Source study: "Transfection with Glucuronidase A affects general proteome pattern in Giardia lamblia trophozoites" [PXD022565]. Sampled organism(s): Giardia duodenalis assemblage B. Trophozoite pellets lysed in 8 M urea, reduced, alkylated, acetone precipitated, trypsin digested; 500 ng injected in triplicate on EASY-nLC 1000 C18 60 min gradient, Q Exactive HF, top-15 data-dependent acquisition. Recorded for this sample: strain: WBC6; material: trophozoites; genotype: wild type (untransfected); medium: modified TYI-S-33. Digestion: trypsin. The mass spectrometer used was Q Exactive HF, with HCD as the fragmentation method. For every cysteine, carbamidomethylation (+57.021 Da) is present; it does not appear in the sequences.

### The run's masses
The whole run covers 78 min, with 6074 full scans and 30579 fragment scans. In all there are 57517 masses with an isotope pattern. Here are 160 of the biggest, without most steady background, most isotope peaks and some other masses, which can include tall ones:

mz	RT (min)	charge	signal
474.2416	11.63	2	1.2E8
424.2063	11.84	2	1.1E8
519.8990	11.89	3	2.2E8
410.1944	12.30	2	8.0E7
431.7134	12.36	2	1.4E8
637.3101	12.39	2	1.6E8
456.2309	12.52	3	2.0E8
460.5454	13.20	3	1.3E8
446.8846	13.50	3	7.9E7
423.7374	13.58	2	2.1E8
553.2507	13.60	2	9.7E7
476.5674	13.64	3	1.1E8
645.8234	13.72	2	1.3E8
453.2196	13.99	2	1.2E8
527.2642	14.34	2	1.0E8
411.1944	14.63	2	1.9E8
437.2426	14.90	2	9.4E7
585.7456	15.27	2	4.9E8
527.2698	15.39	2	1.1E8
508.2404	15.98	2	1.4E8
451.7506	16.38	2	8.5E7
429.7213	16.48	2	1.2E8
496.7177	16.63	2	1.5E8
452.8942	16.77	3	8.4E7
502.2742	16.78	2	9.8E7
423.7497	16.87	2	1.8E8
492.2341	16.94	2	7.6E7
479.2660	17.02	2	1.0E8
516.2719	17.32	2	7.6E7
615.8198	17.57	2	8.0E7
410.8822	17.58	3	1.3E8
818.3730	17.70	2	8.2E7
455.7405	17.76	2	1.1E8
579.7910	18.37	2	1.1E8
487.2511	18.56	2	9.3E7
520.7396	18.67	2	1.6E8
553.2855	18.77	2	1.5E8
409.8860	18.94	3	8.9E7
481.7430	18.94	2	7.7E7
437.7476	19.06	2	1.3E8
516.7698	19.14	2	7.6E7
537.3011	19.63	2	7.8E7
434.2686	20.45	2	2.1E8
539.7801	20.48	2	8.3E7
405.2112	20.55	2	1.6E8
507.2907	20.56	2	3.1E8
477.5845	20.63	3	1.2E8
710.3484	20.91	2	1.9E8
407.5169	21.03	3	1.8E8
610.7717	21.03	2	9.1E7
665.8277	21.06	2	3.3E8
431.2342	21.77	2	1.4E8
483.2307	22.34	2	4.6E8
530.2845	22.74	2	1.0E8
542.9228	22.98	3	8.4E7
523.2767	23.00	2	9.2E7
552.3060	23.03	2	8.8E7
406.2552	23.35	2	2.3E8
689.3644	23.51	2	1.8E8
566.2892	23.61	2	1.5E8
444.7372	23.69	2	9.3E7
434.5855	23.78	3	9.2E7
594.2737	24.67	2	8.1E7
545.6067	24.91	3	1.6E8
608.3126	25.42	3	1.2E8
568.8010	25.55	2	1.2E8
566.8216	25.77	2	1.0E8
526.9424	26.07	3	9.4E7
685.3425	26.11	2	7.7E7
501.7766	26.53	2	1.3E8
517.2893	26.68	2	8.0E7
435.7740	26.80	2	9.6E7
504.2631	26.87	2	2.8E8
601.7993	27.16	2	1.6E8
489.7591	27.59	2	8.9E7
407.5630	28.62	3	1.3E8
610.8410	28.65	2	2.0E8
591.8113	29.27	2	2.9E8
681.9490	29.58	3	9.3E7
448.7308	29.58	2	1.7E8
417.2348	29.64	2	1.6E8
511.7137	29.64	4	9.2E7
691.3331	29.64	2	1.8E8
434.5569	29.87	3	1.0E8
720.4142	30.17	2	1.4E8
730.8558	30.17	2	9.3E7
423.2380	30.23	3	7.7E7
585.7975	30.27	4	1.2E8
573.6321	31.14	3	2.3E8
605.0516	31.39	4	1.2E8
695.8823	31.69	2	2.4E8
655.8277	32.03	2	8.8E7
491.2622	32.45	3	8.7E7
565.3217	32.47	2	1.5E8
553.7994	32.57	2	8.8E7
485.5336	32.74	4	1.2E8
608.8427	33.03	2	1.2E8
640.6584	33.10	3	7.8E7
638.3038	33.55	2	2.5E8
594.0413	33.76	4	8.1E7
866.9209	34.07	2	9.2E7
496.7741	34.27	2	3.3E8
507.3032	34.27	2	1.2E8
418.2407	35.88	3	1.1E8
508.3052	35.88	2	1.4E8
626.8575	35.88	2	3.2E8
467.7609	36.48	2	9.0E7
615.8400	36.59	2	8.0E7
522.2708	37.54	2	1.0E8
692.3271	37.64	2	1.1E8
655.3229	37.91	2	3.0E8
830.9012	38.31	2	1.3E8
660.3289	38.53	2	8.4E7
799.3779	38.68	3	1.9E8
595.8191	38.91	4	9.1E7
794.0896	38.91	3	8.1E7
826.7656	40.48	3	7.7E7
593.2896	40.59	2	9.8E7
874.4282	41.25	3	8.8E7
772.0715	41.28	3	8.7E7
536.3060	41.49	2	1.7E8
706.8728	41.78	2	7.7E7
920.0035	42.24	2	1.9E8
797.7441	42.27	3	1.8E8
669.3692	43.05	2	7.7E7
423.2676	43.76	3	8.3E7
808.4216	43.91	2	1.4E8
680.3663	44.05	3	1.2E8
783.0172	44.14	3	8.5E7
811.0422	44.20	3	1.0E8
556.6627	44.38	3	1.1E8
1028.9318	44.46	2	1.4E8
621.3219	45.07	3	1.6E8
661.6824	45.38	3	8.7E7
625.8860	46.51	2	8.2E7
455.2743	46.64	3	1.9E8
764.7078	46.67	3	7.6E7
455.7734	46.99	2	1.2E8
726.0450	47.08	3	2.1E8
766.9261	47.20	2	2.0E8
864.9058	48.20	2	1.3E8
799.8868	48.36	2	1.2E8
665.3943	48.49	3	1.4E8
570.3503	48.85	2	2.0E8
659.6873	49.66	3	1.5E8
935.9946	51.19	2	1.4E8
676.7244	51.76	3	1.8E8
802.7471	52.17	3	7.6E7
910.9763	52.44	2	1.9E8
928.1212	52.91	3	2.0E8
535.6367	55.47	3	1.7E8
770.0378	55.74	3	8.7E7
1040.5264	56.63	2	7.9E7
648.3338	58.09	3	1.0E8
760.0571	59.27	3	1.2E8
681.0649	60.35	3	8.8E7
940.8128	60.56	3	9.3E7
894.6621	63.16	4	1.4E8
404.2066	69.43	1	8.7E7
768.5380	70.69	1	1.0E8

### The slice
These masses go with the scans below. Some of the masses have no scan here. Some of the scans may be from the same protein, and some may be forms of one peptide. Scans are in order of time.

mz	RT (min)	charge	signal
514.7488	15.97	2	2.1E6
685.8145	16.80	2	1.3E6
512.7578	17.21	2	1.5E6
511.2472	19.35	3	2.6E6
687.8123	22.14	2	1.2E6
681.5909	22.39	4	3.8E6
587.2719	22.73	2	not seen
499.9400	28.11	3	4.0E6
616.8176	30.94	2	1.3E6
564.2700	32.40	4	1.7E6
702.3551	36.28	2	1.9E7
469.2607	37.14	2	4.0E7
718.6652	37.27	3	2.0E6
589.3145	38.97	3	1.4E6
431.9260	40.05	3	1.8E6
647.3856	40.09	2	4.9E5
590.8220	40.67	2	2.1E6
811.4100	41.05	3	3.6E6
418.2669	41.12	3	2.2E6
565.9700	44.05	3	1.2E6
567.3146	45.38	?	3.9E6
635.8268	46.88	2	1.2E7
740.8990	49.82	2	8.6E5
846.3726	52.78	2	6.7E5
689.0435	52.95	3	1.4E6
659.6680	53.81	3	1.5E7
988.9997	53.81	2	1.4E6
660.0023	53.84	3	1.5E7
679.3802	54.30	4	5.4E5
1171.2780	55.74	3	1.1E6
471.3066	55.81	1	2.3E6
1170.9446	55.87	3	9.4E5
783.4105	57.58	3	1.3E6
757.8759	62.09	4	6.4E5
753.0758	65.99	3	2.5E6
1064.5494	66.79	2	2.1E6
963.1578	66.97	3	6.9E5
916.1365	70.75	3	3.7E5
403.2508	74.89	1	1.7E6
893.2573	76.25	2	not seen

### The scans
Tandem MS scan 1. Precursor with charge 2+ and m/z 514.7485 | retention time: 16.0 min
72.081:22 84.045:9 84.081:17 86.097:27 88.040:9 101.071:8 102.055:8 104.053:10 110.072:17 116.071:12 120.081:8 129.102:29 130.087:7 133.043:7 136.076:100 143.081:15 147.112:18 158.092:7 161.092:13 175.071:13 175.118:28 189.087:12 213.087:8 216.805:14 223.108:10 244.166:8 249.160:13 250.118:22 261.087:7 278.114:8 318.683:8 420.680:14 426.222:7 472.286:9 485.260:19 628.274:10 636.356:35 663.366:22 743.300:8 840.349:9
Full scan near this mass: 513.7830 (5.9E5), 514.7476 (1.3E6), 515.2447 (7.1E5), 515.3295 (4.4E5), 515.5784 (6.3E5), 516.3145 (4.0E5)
Peaks accounted for: 136.076 = immonium Y, 636.356 = y5, 175.118 = y1, 86.097 = immonium L/I, 250.118 = a2, 110.072 = immonium H, 88.040 = immonium D, 213.087 = int. DP, 278.114 = b2, 318.683 = y5++, 158.092 = y1-NH3, 261.087 = b2-NH3, 426.222 = y3
Rank 1: NYDPINHR
How sure: very high, 98%

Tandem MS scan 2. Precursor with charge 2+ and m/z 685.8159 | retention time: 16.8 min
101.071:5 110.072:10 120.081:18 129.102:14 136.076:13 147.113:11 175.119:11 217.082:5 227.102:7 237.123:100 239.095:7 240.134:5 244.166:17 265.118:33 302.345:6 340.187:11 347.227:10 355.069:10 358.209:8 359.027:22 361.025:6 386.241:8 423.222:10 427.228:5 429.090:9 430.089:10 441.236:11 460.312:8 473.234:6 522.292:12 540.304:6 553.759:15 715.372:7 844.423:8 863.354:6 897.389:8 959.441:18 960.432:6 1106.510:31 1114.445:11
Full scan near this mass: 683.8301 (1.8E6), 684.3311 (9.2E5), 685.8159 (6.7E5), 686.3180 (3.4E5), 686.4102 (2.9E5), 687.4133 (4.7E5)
Peaks accounted for: 237.123 = a2, 265.118 = b2, 1106.510 = y9, 959.441 = y8, 120.081 = immonium F, 244.166 = y2, 553.759 = y9++, 129.102 = y1-H2O, 136.076 = immonium Y, 147.113 = y1, 358.209 = y3, 844.423 = y7, 715.372 = y6, 473.234 = y4
Rank 1: TYFDENKDNPK
How sure: very high, 99%

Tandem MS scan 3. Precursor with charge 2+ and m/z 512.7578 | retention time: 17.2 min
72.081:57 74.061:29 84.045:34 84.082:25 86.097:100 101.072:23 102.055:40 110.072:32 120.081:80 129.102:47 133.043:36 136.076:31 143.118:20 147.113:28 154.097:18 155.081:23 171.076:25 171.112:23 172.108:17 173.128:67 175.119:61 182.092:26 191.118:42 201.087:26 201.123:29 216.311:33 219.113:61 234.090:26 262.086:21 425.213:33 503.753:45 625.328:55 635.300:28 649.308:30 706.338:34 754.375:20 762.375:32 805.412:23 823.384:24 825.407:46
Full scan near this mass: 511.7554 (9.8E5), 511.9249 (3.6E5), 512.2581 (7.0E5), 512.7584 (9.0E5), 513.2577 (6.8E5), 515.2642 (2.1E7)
Peaks accounted for: 86.097 = immonium L/I, 175.119 = y1, 625.328 = y5, 825.407 = y7, 503.753 = parent-H2O++, 102.055 = immonium E, 84.045 = immonium E-H2O, 425.213 = y3, 136.076 = immonium Y, 182.092 = b2-H2O, 101.072 = a1, 754.375 = y6, 172.108 = a2
Rank 1: QAAESIYSR
How sure: very high, 99%

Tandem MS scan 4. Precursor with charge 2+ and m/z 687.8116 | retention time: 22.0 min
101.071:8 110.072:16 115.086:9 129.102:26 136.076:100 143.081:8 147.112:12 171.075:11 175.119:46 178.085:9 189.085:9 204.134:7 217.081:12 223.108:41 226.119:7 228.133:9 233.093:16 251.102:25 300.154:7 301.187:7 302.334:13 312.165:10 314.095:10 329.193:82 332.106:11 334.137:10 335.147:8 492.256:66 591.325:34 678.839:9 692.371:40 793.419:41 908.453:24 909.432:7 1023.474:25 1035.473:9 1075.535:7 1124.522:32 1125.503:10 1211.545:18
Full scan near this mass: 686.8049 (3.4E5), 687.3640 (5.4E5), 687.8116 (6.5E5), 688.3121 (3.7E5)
Peaks accounted for: 136.076 = immonium Y, 329.193 = y3, 492.256 = y4, 175.119 = y1, 793.419 = y7, 223.108 = a2, 692.371 = y6, 591.325 = y5, 1124.522 = y10, 1023.474 = y9, 251.102 = b2, 908.453 = y8, 1211.545 = y11, 233.093 = b2-H2O, 217.081 = int. TD, 171.075 = int. ST-H2O, 332.106 = int. TDD, 334.137 = b3-H2O, 312.165 = y3-NH3, 189.085 = int. ST
Rank 1: YSTDDTTVYPGR
How sure: very high, 99%

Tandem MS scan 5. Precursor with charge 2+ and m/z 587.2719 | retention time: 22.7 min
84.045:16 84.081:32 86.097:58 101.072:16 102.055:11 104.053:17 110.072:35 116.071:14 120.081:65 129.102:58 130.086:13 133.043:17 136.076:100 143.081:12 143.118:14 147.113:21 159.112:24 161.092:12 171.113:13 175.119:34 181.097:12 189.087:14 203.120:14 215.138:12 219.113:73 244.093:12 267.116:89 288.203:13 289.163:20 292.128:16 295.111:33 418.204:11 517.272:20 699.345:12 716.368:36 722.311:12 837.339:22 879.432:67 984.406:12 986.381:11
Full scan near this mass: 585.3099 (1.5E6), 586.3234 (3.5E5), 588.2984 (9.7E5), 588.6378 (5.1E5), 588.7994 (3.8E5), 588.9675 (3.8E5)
Peaks accounted for: 136.076 = immonium Y, 267.116 = a2, 879.432 = y7, 716.368 = y6, 175.119 = y1, 295.111 = b2, 517.272 = y4, 289.163 = y2, 104.053 = immonium M, 292.128 = int. YQ, 84.045 = immonium E-H2O, 101.072 = immonium Q, 143.118 = int. AV-CO, 171.113 = int. AV, 699.345 = y6-NH3, 244.093 = int. EN, 418.204 = y3, 102.055 = immonium E
Rank 1: YMYQAVENR
How sure: very high, 99%

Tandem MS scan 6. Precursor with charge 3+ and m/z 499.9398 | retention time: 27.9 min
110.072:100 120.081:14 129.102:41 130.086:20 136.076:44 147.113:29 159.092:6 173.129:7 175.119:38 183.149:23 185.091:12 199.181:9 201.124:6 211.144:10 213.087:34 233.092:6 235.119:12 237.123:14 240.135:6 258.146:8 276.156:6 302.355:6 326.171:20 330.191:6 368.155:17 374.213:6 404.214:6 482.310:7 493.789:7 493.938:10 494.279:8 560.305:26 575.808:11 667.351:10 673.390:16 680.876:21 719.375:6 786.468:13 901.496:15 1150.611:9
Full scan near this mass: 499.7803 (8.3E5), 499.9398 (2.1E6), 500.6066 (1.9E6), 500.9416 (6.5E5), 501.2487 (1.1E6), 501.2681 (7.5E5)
Peaks accounted for: 110.072 = immonium H, 136.076 = immonium Y, 129.102 = y1-H2O, 147.113 = y1, 183.149 = int. PI-CO, 680.876 = y11++, 130.086 = y1-NH3, 235.119 = b2, 575.808 = y9++, 211.144 = int. PI, 493.938 = parent-H2O+++, 667.351 = b11-H2O++, 1150.611 = y9, 258.146 = y2-H2O, 494.279 = y8++, 276.156 = y2, 330.191 = b3-H2O
Rank 1: HPIYIDRDVLEK
How sure: very high, 99%
Looks chimeric with: PDLLGVQEK/2 at m/z 499.78, with 213.087 = b2, 326.171 = b3, 404.214 = y3, 560.305 = y5, 673.390 = y6, 786.468 = y7, 901.496 = y8

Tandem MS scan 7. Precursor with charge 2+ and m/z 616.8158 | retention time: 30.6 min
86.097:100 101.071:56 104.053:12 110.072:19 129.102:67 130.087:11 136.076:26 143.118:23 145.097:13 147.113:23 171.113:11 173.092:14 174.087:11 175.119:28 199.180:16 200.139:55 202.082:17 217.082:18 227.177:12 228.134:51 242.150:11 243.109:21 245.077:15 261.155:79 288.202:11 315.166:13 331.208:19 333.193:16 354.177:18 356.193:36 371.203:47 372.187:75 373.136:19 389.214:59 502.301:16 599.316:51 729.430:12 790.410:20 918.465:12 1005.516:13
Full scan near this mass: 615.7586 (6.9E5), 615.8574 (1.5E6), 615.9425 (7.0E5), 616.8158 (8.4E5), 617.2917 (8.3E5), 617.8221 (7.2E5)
Peaks accounted for: 86.097 = immonium L/I, 129.102 = y1-H2O, 101.071 = immonium Q, 147.113 = y1, 790.410 = y7, 202.082 = b2, 333.193 = y2, 315.166 = b3, 918.465 = y8, 174.087 = a2, 130.087 = y1-NH3
Rank 1: NSLQSEAAVWK
How sure: very high, 99%

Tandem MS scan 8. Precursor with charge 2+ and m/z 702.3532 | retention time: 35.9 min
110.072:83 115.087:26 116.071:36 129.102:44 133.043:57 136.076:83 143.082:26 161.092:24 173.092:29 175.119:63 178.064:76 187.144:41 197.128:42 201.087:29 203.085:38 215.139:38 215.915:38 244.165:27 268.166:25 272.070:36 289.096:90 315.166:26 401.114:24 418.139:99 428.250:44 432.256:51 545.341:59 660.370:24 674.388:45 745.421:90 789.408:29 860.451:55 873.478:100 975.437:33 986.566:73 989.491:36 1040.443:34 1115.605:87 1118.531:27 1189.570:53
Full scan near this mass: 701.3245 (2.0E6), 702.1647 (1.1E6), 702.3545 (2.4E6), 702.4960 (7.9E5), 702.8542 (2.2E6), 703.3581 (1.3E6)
Peaks accounted for: 175.119 = y1, 545.341 = y5, 860.451 = y8, 1189.570 = y11, 432.256 = y4, 197.128 = b2-H2O, 187.144 = a2, 215.139 = b2, 989.491 = y9, 789.408 = y7, 1118.531 = y10, 268.166 = b3-H2O, 660.370 = y6
Rank 1: ITAEEAEDLSGLR
How sure: very high, 99%

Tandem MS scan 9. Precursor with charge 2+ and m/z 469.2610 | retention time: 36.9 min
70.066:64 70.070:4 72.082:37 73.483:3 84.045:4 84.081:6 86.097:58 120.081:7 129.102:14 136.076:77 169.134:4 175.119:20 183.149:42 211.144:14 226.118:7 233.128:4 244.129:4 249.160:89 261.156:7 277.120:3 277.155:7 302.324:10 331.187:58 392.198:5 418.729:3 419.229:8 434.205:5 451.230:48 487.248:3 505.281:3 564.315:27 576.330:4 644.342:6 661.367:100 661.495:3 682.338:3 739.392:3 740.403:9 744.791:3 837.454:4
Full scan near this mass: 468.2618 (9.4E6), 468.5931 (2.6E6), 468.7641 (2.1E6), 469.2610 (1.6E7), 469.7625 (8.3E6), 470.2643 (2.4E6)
Peaks accounted for: 661.367 = y5, 249.160 = a2, 136.076 = immonium Y, 70.066 = immonium P, 331.187 = y5++, 86.097 = immonium L/I, 451.230 = y3, 183.149 = int. IP-CO, 564.315 = y4, 175.119 = y1, 211.144 = int. IP, 120.081 = immonium F, 277.155 = b2, 644.342 = y5-NH3, 434.205 = y3-NH3, 84.045 = immonium E-H2O, 277.120 = int. FE
Rank 1: YIPIFER
How sure: low, 50%
Not ruled out: YIPLFER - low, 50%
Leucine and isoleucine cannot be told apart here.

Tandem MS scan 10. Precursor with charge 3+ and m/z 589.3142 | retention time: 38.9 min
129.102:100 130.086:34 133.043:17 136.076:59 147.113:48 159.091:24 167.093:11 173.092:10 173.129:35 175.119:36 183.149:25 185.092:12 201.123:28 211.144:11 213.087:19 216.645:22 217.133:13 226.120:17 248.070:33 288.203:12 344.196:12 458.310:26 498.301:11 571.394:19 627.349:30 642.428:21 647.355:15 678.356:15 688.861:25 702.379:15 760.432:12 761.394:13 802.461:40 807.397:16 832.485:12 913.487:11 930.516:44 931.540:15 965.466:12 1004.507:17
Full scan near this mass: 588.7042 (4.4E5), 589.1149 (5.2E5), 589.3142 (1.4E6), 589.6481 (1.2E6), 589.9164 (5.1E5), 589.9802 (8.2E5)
Peaks accounted for: 129.102 = y1-H2O, 147.113 = y1, 130.086 = y1-NH3, 688.861 = y11++, 159.091 = immonium W, 1004.507 = y8, 647.355 = y5, 760.432 = y6
Rank 1: FNKPFKDELSQWVK
How sure: high, 90%

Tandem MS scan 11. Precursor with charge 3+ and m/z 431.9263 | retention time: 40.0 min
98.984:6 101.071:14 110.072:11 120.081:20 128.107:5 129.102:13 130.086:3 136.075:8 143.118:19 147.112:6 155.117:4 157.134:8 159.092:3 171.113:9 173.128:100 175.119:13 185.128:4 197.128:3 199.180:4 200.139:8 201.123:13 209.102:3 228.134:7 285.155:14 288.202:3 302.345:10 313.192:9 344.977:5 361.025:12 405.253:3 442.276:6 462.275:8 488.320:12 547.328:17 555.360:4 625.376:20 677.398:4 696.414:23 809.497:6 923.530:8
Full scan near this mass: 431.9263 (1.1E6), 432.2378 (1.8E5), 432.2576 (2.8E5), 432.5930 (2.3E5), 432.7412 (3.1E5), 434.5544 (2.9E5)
Peaks accounted for: 173.128 = a2, 696.414 = y6, 625.376 = y5, 143.118 = int. GL-CO, 547.328 = y10++, 285.155 = int. GLN, 201.123 = b2, 175.119 = y1, 488.320 = y4, 110.072 = immonium H, 313.192 = y5++, 171.113 = int. GL, 157.134 = int. LA-CO, 200.139 = int. LN-CO, 462.275 = y8++, 228.134 = int. LN, 809.497 = y7, 185.128 = int. LA, 288.202 = y2, 405.253 = y7++, 209.102 = int. AH
Rank 1: TVGLNLAHSLLR
How sure: very high, 99%

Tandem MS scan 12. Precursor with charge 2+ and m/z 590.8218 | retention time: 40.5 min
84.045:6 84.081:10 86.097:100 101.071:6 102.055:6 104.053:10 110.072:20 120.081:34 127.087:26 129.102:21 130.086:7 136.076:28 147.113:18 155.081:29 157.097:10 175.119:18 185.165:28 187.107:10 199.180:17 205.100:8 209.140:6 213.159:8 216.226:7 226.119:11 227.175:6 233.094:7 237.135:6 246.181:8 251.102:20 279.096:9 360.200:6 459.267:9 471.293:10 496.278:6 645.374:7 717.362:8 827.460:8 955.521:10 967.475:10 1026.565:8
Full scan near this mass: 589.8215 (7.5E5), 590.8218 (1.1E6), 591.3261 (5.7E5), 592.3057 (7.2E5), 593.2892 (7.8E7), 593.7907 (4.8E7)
Peaks accounted for: 86.097 = immonium L/I, 120.081 = immonium F, 155.081 = b2, 136.076 = immonium Y, 127.087 = a2, 129.102 = y1-H2O, 251.102 = int. SY, 147.113 = y1, 226.119 = b3, 84.081 = immonium K-NH3, 955.521 = y9, 1026.565 = y10, 827.460 = y7, 246.181 = y2, 233.094 = int. SY-H2O, 130.086 = y1-NH3, 496.278 = y4
Rank 1: GPAGAFLASYVK
How sure: very high, 99%

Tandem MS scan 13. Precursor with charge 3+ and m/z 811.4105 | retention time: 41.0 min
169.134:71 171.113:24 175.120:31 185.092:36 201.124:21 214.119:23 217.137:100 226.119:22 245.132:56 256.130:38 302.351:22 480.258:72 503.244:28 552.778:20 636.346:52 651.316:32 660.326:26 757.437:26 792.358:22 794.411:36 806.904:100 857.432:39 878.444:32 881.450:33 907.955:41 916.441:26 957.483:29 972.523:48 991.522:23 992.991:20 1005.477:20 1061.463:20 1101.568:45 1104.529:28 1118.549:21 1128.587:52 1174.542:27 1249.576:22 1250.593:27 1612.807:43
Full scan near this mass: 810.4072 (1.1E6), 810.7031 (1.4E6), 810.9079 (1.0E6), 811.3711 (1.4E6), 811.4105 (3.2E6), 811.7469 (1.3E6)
Peaks accounted for: 806.904 = y14++, 217.137 = a2, 245.132 = b2, 1128.587 = y10, 1612.807 = y14, 907.955 = y16++, 857.432 = y15++, 878.444 = y8, 957.483 = y17++, 991.522 = y9, 992.991 = y18++
Rank 1: IMTTAVTTPNCIHLTSVDDTLK as its M+1 isotope
How sure: high, 90%

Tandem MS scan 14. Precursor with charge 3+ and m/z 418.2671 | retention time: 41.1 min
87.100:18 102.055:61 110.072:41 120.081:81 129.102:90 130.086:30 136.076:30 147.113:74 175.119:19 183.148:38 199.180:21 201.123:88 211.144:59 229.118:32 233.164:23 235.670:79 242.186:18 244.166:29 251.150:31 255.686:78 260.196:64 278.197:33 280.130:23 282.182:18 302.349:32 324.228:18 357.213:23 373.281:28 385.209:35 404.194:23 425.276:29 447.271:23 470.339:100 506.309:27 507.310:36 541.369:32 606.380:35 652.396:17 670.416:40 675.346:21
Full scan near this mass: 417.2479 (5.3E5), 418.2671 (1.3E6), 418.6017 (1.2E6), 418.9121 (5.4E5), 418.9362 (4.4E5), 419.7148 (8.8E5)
Peaks accounted for: 470.339 = y4, 129.102 = y1-H2O, 235.670 = y4++, 147.113 = y1, 260.196 = y2, 102.055 = immonium E, 670.416 = y6, 541.369 = y5, 130.086 = y1-NH3, 373.281 = y3, 506.309 = y9++, 357.213 = b3, 324.228 = int. PLL, 242.186 = b2, 282.182 = int. APL
Rank 1: LKDLLEAPLLK
How sure: very high, 99%

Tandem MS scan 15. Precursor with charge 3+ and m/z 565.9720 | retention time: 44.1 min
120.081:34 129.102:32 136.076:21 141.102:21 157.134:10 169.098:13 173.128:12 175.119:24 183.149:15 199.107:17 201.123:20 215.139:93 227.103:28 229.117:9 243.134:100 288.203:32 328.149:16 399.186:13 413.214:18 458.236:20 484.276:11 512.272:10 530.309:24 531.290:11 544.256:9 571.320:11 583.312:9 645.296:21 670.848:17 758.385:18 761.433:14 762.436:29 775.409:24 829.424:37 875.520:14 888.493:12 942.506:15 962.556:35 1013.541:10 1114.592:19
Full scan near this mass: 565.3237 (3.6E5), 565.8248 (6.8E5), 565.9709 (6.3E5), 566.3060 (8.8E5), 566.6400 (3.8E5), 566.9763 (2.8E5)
Peaks accounted for: 243.134 = b2, 215.139 = a2, 829.424 = y7, 129.102 = y1-H2O, 227.103 = int. PE, 645.296 = y5, 1114.592 = y10, 758.385 = y6, 413.214 = y3, 670.848 = y12++, 199.107 = int. PE-CO, 328.149 = int. PET, 942.506 = y8, 399.186 = int. PETA, 1013.541 = y9, 512.272 = int. PETAL, 583.312 = int. PETALA, 544.256 = y4
Rank 1: IEIPETALAITMHEK
How sure: very high, 99%

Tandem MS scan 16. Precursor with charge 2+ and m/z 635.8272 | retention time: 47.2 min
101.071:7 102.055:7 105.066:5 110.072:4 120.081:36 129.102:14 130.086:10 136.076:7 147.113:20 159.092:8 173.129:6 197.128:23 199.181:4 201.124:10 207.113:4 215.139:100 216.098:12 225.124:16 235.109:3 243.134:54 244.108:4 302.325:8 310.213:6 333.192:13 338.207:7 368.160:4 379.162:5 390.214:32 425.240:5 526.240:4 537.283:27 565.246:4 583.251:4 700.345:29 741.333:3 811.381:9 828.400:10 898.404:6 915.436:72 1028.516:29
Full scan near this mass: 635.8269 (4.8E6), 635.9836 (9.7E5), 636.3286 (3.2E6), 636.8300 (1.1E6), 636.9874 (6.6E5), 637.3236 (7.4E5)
Peaks accounted for: 215.139 = a2, 915.436 = y7, 243.134 = b2, 120.081 = immonium F, 390.214 = y3, 1028.516 = y8, 700.345 = y5, 537.283 = y4, 147.113 = y1, 225.124 = b2-H2O, 129.102 = y1-H2O, 333.192 = y2, 216.098 = int. SQ, 828.400 = y6, 130.086 = y1-NH3, 201.124 = int. IS, 811.381 = y6-NH3, 159.092 = immonium W, 338.207 = b3-H2O, 136.076 = immonium Y, 101.071 = immonium Q, 102.055 = a1, 898.404 = y7-NH3, 173.129 = int. IS-CO, 425.240 = b4-H2O, 379.162 = int. SQY, 368.160 = int. YFG, 244.108 = int. GW
Rank 1: ELISQYFGWK
How sure: very high, 99%

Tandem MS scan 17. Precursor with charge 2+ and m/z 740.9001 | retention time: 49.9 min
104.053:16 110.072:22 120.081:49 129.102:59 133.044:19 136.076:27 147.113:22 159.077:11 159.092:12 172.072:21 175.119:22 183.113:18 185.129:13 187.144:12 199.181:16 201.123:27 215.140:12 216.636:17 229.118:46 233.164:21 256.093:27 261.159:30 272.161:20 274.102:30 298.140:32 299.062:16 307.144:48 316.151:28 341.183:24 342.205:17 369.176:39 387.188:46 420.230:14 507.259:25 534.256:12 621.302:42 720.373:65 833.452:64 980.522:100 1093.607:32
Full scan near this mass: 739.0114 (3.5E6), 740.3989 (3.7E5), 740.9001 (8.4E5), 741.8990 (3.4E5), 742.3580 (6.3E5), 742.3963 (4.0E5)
Peaks accounted for: 980.522 = y8, 720.373 = y6, 833.452 = y7, 129.102 = y1-H2O, 120.081 = immonium F, 307.144 = y2, 229.118 = b2, 387.188 = b4, 621.302 = y5, 369.176 = b4-H2O, 1093.607 = y9, 298.140 = b3-H2O, 274.102 = int. DSA, 261.159 = int. LF, 316.151 = b3, 201.123 = a2, 256.093 = int. DSA-H2O, 507.259 = y4, 147.113 = y1, 233.164 = int. LF-CO, 272.161 = int. SAL, 133.044 = immonium C(cam), 420.230 = y3, 185.129 = int. AL, 159.077 = int. SA
Rank 1: LDSALFIVNSLCK as its M+1 isotope
How sure: very high, 99%

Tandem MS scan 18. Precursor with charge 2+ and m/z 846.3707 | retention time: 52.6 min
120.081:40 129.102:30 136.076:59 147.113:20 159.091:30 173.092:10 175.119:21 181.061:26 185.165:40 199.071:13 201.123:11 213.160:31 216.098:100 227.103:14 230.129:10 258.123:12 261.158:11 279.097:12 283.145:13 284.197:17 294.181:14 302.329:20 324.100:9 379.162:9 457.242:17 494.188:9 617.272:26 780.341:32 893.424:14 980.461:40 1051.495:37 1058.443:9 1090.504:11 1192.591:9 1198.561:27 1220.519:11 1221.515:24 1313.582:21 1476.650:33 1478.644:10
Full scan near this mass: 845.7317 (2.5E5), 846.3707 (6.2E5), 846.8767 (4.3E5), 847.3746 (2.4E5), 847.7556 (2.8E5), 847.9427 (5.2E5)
Peaks accounted for: 216.098 = b2, 136.076 = immonium Y, 980.461 = y7, 120.081 = immonium F, 1051.495 = y8, 1476.650 = y11, 780.341 = y5, 129.102 = y1-H2O, 1198.561 = y9, 617.272 = y4, 1313.582 = y10, 147.113 = y1, 457.242 = y3, 294.181 = y2, 893.424 = y6, 199.071 = b2-NH3, 279.097 = int. YD, 201.123 = int. SI, 494.188 = b4, 324.100 = int. YC, 379.162 = b3, 1058.443 = b9-NH3
Rank 1: SQYDFASIYCYFK
How sure: very high, 99%

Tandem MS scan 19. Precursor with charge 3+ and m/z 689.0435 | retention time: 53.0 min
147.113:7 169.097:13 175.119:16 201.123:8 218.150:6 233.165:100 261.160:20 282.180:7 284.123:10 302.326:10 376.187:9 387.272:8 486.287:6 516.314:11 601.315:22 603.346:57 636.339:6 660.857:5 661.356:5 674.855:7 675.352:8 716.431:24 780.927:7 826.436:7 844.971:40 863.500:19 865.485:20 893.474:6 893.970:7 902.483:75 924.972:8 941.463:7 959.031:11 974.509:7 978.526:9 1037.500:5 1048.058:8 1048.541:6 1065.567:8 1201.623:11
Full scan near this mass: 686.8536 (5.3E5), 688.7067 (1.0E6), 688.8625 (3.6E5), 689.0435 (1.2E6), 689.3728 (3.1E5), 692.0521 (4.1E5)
Peaks accounted for: 233.165 = a2, 902.483 = y15++, 603.346 = y5, 844.971 = y14++, 716.431 = y6, 601.315 = b10++, 261.160 = b2, 863.500 = y7, 175.119 = y1, 959.031 = y16++, 1201.623 = b10, 516.314 = y4, 978.526 = y8, 376.187 = b3, 201.123 = int. LS, 1065.567 = y9, 675.352 = b11++ isotope, 387.272 = y3, 780.927 = y13++, 674.855 = b11++, 893.970 = y15-NH3++, 1048.541 = y9-NH3, 893.474 = y15-H2O++
Rank 1: FIDKRPELSDFLSEIVR as its M+1 isotope
How sure: very high, 99%

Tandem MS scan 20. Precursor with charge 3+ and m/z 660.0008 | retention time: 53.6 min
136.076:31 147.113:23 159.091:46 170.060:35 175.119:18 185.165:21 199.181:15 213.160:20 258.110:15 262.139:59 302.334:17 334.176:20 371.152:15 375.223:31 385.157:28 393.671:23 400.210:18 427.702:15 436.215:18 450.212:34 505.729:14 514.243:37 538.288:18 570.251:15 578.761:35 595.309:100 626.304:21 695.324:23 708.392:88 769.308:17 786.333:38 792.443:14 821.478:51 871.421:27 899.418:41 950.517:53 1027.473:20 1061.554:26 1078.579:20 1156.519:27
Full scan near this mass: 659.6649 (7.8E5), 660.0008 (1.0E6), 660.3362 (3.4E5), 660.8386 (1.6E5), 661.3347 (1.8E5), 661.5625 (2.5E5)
Peaks accounted for: 595.309 = y5, 708.392 = y6, 262.139 = y2, 950.517 = y8, 821.478 = y7, 159.091 = immonium W, 899.418 = b7, 786.333 = b6, 514.243 = b8++, 578.761 = b9++, 450.212 = b7++, 375.223 = y3, 136.076 = immonium Y, 385.157 = b6-NH3++, 871.421 = a7, 1156.519 = b9, 1061.554 = y9-NH3, 147.113 = y1, 393.671 = b6++, 626.304 = b5, 334.176 = int. LGY, 1027.473 = b8, 1078.579 = y9, 538.288 = y4, 400.210 = b3, 769.308 = b6-NH3, 258.110 = int. QE, 570.251 = b9-NH3++, 505.729 = b8-NH3++
Rank 1: WGRPECLQELLGYIDK as its M+1 isotope
How sure: very high, 99%

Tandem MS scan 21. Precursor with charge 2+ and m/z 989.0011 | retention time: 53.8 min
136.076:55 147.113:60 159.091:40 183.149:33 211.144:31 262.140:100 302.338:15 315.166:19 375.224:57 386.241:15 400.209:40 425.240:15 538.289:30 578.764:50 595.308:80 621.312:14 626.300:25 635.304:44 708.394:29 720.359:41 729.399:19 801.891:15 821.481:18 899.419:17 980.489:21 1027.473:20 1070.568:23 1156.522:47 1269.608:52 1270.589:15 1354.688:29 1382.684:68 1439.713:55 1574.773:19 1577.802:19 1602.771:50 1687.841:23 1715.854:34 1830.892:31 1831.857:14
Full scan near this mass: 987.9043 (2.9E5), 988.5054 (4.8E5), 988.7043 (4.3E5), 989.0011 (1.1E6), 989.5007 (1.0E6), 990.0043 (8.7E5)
Peaks accounted for: 262.140 = y2, 595.308 = y5, 1382.684 = b11, 147.113 = y1, 375.224 = y3, 1439.713 = b12, 136.076 = immonium Y, 1269.608 = b10, 578.764 = b9++, 1602.771 = b13, 1156.522 = b9, 635.304 = b10++, 720.359 = b12++, 400.209 = b3, 159.091 = immonium W, 1715.854 = b14, 1830.892 = b15, 538.289 = y4, 708.394 = y6, 1354.688 = a11, 626.300 = b5, 980.489 = parent-NH3++, 1027.473 = b8, 1574.773 = a13, 1577.802 = y13, 821.481 = y7, 899.419 = b7, 801.891 = b13++
Rank 1: WGRPECLQELLGYIDK
How sure: very high, 98%

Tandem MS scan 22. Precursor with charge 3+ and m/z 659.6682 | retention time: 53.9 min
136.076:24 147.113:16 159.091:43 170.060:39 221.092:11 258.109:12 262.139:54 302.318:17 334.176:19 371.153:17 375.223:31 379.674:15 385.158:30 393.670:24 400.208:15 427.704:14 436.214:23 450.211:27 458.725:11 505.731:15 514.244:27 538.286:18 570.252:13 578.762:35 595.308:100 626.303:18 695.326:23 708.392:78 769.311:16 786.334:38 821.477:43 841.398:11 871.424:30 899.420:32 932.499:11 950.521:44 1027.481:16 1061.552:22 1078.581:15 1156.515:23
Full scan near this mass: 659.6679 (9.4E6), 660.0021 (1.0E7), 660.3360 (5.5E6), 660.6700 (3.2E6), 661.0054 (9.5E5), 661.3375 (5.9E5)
The same neutral mass as scan 21, in a different charge state and at about the same time. The peaks in common include scan 21's b9++, y1, y2, y3, y4, y5, y6 and y7.
Peaks accounted for: 595.308 = y5, 708.392 = y6, 262.139 = y2, 950.521 = y8, 159.091 = immonium W, 821.477 = y7, 786.334 = b6, 578.762 = b9++, 899.420 = b7, 375.223 = y3, 871.424 = a7, 385.158 = b6-NH3++, 514.244 = b8++, 450.211 = b7++, 136.076 = immonium Y, 393.670 = b6++, 1156.515 = b9, 1061.552 = y9-NH3, 334.176 = int. LGY, 538.286 = y4, 626.303 = b5, 1027.481 = b8, 769.311 = b6-NH3, 147.113 = y1, 1078.581 = y9, 505.731 = b8-NH3++, 400.208 = b3, 570.252 = b9-NH3++, 258.109 = int. QE, 221.092 = int. GY, 932.499 = y8-H2O
Rank 1: WGRPECLQELLGYIDK
How sure: very high, 99%

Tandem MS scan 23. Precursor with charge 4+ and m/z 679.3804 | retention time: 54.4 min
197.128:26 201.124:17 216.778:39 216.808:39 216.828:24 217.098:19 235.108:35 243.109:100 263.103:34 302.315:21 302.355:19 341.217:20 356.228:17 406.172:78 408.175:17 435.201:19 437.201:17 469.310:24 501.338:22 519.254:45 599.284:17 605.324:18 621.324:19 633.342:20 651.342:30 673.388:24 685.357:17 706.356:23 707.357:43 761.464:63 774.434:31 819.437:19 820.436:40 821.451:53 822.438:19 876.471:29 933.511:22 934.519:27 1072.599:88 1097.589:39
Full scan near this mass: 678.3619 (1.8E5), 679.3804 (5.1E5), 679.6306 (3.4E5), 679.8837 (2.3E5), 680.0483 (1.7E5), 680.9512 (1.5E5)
Peaks accounted for: 1072.599 = y9, 761.464 = y6, 821.451 = b14++, 235.108 = a2, 263.103 = b2, 651.342 = b5, 876.471 = y7, 469.310 = int. LNKI, 501.338 = y4, 633.342 = b5-H2O, 356.228 = int. LNK, 685.357 = int. PVDPYL
Rank 1: FDFKIPNDPVLNKIPVDPYLIQK as its M+1 isotope
How sure: high, 90%

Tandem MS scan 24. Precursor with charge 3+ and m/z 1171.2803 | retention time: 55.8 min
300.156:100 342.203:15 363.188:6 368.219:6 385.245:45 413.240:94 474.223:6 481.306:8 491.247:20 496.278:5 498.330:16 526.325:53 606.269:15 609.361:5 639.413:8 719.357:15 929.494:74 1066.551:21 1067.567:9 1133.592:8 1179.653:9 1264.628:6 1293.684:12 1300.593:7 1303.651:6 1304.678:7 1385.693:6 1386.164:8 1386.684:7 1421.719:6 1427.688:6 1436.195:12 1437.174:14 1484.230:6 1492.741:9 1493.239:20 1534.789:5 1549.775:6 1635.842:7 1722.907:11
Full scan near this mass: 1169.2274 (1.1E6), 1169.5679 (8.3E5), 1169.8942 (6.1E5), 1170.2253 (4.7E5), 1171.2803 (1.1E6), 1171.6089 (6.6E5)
Peaks accounted for: 300.156 = b3, 413.240 = b4, 929.494 = y8, 526.325 = b5, 385.245 = a4, 1066.551 = y9, 491.247 = y4, 1493.239 = y26++ isotope, 498.330 = a5, 719.357 = y6, 342.203 = int. DII, 606.269 = y5, 1293.684 = y11, 1436.195 = y25++, 1722.907 = y15, 1492.741 = y26++, 1179.653 = y10, 639.413 = b6, 1133.592 = y20++, 1484.230 = y26-NH3++, 1385.693 = y24++, 1421.719 = y12, 1427.688 = y25-NH3++, 363.188 = y3, 474.223 = y4-NH3
Rank 1: IADIIITNENFSSLQQSTLQNLHPILDQSEK as its M+2 isotope
How sure: high, 85%
Not ruled out: IADIIITNEN[+0.9840]FSSLQQSTLQNLHPILDQSEK as its M+1 isotope - very low, 10%
Either deamidation, or the instrument picked a heavier isotope.

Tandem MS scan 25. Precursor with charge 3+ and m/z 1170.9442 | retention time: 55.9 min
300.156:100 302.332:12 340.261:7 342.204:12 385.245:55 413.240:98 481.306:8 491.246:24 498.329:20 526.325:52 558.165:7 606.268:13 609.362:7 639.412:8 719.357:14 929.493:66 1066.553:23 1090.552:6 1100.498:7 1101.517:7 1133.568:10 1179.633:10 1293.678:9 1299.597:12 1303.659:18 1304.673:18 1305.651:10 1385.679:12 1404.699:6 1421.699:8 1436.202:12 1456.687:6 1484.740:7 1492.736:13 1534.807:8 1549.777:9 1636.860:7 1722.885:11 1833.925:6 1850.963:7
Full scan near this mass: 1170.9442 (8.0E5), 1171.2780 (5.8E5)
Peaks accounted for: 300.156 = b3, 413.240 = b4, 929.493 = y8, 385.245 = a4, 526.325 = b5, 491.246 = y4, 1066.553 = y9, 498.329 = a5, 719.357 = y6, 606.268 = y5, 1492.736 = y26++, 342.204 = int. DII, 1385.679 = y24++, 1436.202 = y25++, 1722.885 = y15, 1179.633 = y10, 1133.568 = y20++, 1293.678 = y11, 1534.807 = y13, 639.412 = b6, 1850.963 = y16, 340.261 = int. III, 1833.925 = y16-NH3, 1404.699 = y12-NH3
Rank 1: IADIIITNENFSSLQQSTLQNLHPILDQSEK as its M+1 isotope
How sure: very high, 99%

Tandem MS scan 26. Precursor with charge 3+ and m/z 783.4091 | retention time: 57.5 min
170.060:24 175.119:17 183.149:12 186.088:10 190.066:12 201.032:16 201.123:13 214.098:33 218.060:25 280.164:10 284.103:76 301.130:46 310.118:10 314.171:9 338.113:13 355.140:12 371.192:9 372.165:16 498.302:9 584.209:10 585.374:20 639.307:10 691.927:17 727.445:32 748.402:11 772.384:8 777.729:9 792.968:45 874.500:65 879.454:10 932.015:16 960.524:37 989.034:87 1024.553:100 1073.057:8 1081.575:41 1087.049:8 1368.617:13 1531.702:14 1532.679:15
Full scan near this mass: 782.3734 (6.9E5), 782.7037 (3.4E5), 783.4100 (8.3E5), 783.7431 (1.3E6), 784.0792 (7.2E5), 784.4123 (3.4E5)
Peaks accounted for: 1024.553 = y19++, 989.034 = y18++, 284.103 = b2-NH3, 874.500 = y15++, 301.130 = b2, 792.968 = y14++, 1081.575 = y20++, 960.524 = y17++, 727.445 = y13++, 585.374 = y5, 691.927 = y12++, 175.119 = y1, 372.165 = b3, 932.015 = y16++, 201.123 = int. IS, 355.140 = b3-NH3, 186.088 = int. NA, 584.209 = b6-NH3, 1073.057 = y20-NH3++
Rank 1: WNAGGDYMANVLTTIRPIISR
How sure: very high, 99%

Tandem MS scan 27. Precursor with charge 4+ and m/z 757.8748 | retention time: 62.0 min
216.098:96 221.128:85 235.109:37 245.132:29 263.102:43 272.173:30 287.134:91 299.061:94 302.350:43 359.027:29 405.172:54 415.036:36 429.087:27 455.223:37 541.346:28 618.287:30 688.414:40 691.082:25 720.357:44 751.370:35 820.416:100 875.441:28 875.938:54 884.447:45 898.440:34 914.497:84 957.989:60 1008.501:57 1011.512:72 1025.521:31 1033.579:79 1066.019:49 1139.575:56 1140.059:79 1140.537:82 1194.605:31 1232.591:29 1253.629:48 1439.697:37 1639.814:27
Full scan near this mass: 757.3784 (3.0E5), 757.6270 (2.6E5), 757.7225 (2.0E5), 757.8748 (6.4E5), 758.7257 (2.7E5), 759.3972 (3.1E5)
Peaks accounted for: 820.416 = y13++, 216.098 = b2, 287.134 = b3, 1140.537 = y9, 957.989 = y15++, 1008.501 = y16++, 875.938 = y14-NH3++, 1066.019 = y17++, 1253.629 = y10, 884.447 = y14++, 720.357 = y11++, 263.102 = int. FD, 235.109 = int. AY, 1439.697 = y11, 1025.521 = y8, 1232.591 = y20++, 875.441 = y14-H2O++, 1639.814 = y13
Rank 1: TNAYLSVFDTFQSLWLDDKNETYKK as its M+2 isotope
How sure: very high, 99%

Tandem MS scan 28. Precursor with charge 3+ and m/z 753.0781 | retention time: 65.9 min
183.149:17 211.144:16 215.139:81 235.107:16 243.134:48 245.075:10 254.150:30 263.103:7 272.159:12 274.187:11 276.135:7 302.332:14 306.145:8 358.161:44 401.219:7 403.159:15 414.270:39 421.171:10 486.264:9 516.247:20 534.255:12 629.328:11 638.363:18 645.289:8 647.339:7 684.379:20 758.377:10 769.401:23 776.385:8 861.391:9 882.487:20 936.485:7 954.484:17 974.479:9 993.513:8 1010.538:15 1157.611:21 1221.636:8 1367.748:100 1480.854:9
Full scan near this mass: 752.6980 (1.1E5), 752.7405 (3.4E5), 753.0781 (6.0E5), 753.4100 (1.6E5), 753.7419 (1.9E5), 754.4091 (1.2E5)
Peaks accounted for: 1367.748 = y12, 215.139 = a2, 243.134 = b2, 358.161 = b3, 414.270 = y4, 254.150 = int. GTL-H2O, 769.401 = y7, 1157.611 = y10, 882.487 = y8, 684.379 = y12++, 638.363 = y6, 183.149 = int. LP-CO, 211.144 = int. LP, 235.107 = int. DF-CO, 1010.538 = y9, 272.159 = int. GTL, 245.075 = int. ED, 421.171 = int. DFGT, 758.377 = b7-H2O, 306.145 = int. FGT, 993.513 = y9-NH3, 776.385 = b7, 645.289 = b6-H2O, 263.103 = int. DF, 276.135 = int. FQ
Rank 1: IEDFGTLLPLFQLMSHPAVK as its M+1 isotope
How sure: very high, 99%

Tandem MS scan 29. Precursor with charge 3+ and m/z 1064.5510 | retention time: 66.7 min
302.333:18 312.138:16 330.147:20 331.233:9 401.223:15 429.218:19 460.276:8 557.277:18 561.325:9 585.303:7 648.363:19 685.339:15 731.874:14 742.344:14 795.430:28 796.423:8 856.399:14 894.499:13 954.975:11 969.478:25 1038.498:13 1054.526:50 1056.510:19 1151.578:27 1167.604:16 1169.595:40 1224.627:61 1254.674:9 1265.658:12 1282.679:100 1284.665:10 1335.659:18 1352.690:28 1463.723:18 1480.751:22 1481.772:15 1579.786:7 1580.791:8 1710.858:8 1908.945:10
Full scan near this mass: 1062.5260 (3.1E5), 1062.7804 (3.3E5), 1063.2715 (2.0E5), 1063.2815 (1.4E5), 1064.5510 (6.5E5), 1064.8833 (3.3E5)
Peaks accounted for: 1282.679 = b11, 1224.627 = y11, 1054.526 = y9, 1169.595 = b10, 1352.690 = y12, 795.430 = y7, 1151.578 = b10-H2O, 969.478 = b8, 1480.751 = b13, 330.147 = int. PTM, 1056.510 = b9, 429.218 = int. PTMV, 648.363 = y6, 1335.659 = y12-NH3, 1463.723 = y13-NH3, 557.277 = int. PTMVQ, 312.138 = int. PTM-H2O, 1167.604 = y10, 731.874 = b13-H2O++, 742.344 = b6, 856.399 = b7, 894.499 = y8, 1038.498 = b9-H2O, 1265.658 = b11-NH3, 954.975 = y17++, 1284.665 = y23-H2O++, 1908.945 = y17, 561.325 = y5, 331.233 = y3, 1580.791 = y14 isotope, 460.276 = y4, 1710.858 = b15, 1579.786 = y14, 585.303 = b10++
Rank 1: FENTIHNISLIPTMVQQGICVFSTEALK as its M+1 isotope
How sure: very high, 99%

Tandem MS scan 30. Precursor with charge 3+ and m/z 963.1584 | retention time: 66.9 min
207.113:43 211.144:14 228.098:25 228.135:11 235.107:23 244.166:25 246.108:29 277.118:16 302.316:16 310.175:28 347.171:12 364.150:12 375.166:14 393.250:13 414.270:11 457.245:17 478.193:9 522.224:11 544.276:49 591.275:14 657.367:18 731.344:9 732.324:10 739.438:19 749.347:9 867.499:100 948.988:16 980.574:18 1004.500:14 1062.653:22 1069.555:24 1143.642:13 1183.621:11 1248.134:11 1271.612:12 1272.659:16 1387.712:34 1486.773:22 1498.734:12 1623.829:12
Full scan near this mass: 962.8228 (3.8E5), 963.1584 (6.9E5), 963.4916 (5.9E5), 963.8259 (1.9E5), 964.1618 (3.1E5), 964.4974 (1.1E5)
Peaks accounted for: 867.499 = y7, 544.276 = y4, 207.113 = int. SF-CO, 1387.712 = y11, 246.108 = b3, 310.175 = y2, 228.098 = b3-H2O, 1069.555 = y18++, 235.107 = int. SF, 1486.773 = y12, 657.367 = y5, 980.574 = y8, 457.245 = y3, 277.118 = int. FE, 948.988 = y16++, 1004.500 = y17-NH3++, 375.166 = b4-H2O, 211.144 = int. LP, 1143.642 = y9, 364.150 = int. SFE, 1623.829 = y13, 228.135 = int. NL, 522.224 = b5, 732.324 = b7-NH3, 478.193 = int. SFEN, 749.347 = b7, 731.344 = b7-H2O
Rank 1: SASFENLLQATTHVDEYLPLLSFYK as its M+1 isotope
How sure: high, 95%

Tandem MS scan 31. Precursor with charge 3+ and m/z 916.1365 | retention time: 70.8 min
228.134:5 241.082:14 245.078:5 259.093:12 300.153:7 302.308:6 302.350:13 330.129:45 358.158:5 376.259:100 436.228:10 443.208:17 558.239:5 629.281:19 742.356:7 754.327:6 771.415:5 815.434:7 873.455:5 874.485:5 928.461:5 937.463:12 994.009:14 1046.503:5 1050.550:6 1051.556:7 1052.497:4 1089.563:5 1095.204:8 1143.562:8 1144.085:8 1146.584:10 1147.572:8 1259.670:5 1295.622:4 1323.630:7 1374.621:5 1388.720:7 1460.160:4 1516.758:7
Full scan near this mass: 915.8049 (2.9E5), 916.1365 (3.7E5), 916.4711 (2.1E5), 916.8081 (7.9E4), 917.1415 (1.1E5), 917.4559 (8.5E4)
Peaks accounted for: no ion series assigned
Rank 1: no peptide assigned

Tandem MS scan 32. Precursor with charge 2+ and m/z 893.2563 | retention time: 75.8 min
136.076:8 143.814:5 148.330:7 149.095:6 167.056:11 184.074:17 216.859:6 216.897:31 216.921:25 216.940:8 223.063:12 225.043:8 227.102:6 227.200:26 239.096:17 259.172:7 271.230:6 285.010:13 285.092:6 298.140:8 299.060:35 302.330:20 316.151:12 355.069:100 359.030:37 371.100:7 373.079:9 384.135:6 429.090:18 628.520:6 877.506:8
Peaks accounted for: no ion series assigned
Rank 1: unknown

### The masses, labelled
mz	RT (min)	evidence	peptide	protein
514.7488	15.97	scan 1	NYDPINHR	Dynein heavy chain (A0A132NY92)
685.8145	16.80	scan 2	TYFDENKDNPK	Dynein heavy chain (A0A132NY92)
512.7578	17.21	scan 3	QAAESIYSR	Dynein heavy chain (A0A132NY92)
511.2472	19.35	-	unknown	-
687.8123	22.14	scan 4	YSTDDTTVYPGR	Dynein heavy chain (A0A132NY92)
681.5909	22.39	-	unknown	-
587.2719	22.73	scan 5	YMYQAVENR	-
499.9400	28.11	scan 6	HPIYIDRDVLEK	-
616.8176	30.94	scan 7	NSLQSEAAVWK	Dynein heavy chain (A0A132NY92)
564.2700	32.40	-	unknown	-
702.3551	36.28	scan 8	ITAEEAEDLSGLR	Dynein heavy chain (A0A132NY92)
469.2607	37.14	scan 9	YIPIFER (I or L uncertain)	Dynein heavy chain (A0A132NY92)
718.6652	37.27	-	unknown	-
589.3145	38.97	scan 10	FNKPFKDELSQWVK	Dynein heavy chain (A0A132NY92)
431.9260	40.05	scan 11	TVGLNLAHSLLR	Coatomer gamma subunit (A0A132NPE8)
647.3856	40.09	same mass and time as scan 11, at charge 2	TVGLNLAHSLLR	Coatomer gamma subunit (A0A132NPE8)
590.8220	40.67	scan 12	GPAGAFLASYVK	Coatomer gamma subunit (A0A132NPE8)
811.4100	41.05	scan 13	IMTTAVTTPNCIHLTSVDDTLK as its M+1 isotope	Dynein heavy chain (A0A132NY92)
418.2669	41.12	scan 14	LKDLLEAPLLK	Dynein heavy chain (A0A132NY92)
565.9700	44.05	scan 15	IEIPETALAITMHEK	Dynein heavy chain (A0A132NY92)
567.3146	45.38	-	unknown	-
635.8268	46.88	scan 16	ELISQYFGWK	-
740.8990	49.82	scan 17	LDSALFIVNSLCK as its M+1 isotope	Coatomer gamma subunit (A0A132NPE8)
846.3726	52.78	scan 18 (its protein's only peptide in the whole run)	SQYDFASIYCYFK	V-type proton ATPase subunit (A0A132NZQ7) (rests on one peptide)
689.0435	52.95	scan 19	FIDKRPELSDFLSEIVR as its M+1 isotope	Dynein heavy chain (A0A132NY92)
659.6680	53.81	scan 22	WGRPECLQELLGYIDK	-
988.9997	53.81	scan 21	WGRPECLQELLGYIDK	-
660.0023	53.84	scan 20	WGRPECLQELLGYIDK as its M+1 isotope	-
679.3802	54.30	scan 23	FDFKIPNDPVLNKIPVDPYLIQK as its M+1 isotope	Dynein heavy chain (A0A132NY92)
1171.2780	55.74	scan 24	IADIIITNENFSSLQQSTLQNLHPILDQSEK as its M+2 isotope	Dynein heavy chain (A0A132NY92)
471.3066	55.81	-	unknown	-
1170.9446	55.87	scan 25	IADIIITNENFSSLQQSTLQNLHPILDQSEK as its M+1 isotope	Dynein heavy chain (A0A132NY92)
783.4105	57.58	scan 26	WNAGGDYMANVLTTIRPIISR	Dynein heavy chain (A0A132NY92)
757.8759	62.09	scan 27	TNAYLSVFDTFQSLWLDDKNETYKK as its M+2 isotope	Dynein heavy chain (A0A132NY92)
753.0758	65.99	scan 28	IEDFGTLLPLFQLMSHPAVK as its M+1 isotope	Dynein heavy chain (A0A132NY92)
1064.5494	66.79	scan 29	FENTIHNISLIPTMVQQGICVFSTEALK as its M+1 isotope	Dynein heavy chain (A0A132NY92)
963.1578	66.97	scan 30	SASFENLLQATTHVDEYLPLLSFYK as its M+1 isotope	Dynein heavy chain (A0A132NY92)
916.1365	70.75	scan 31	unknown	-
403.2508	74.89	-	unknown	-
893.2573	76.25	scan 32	unknown	-

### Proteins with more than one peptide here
- Scans 1, 2, 3, 4, 7, 8, 9, 10, 13, 14, 15, 19, 23, 24, 25, 26, 27, 28, 29 and 30: 19 peptides of Dynein heavy chain (QR46_1326, A0A132NY92). These scans cover residues 61-72, 114-120, 158-180, 472-502, 511-518, 598-608, 655-679, 754-768, 941-949, 1154-1174, 1295-1375, 1452-1464, 1634-1653, 1681-1691, 1765-1778 and 1830-1851 of its 2298 residues.
- Scans 11, 12 and 17: 3 peptides of Coatomer gamma subunit (QR46_4126, A0A132NPE8). These scans cover residues 83-95, 167-178 and 283-294 of its 959 residues.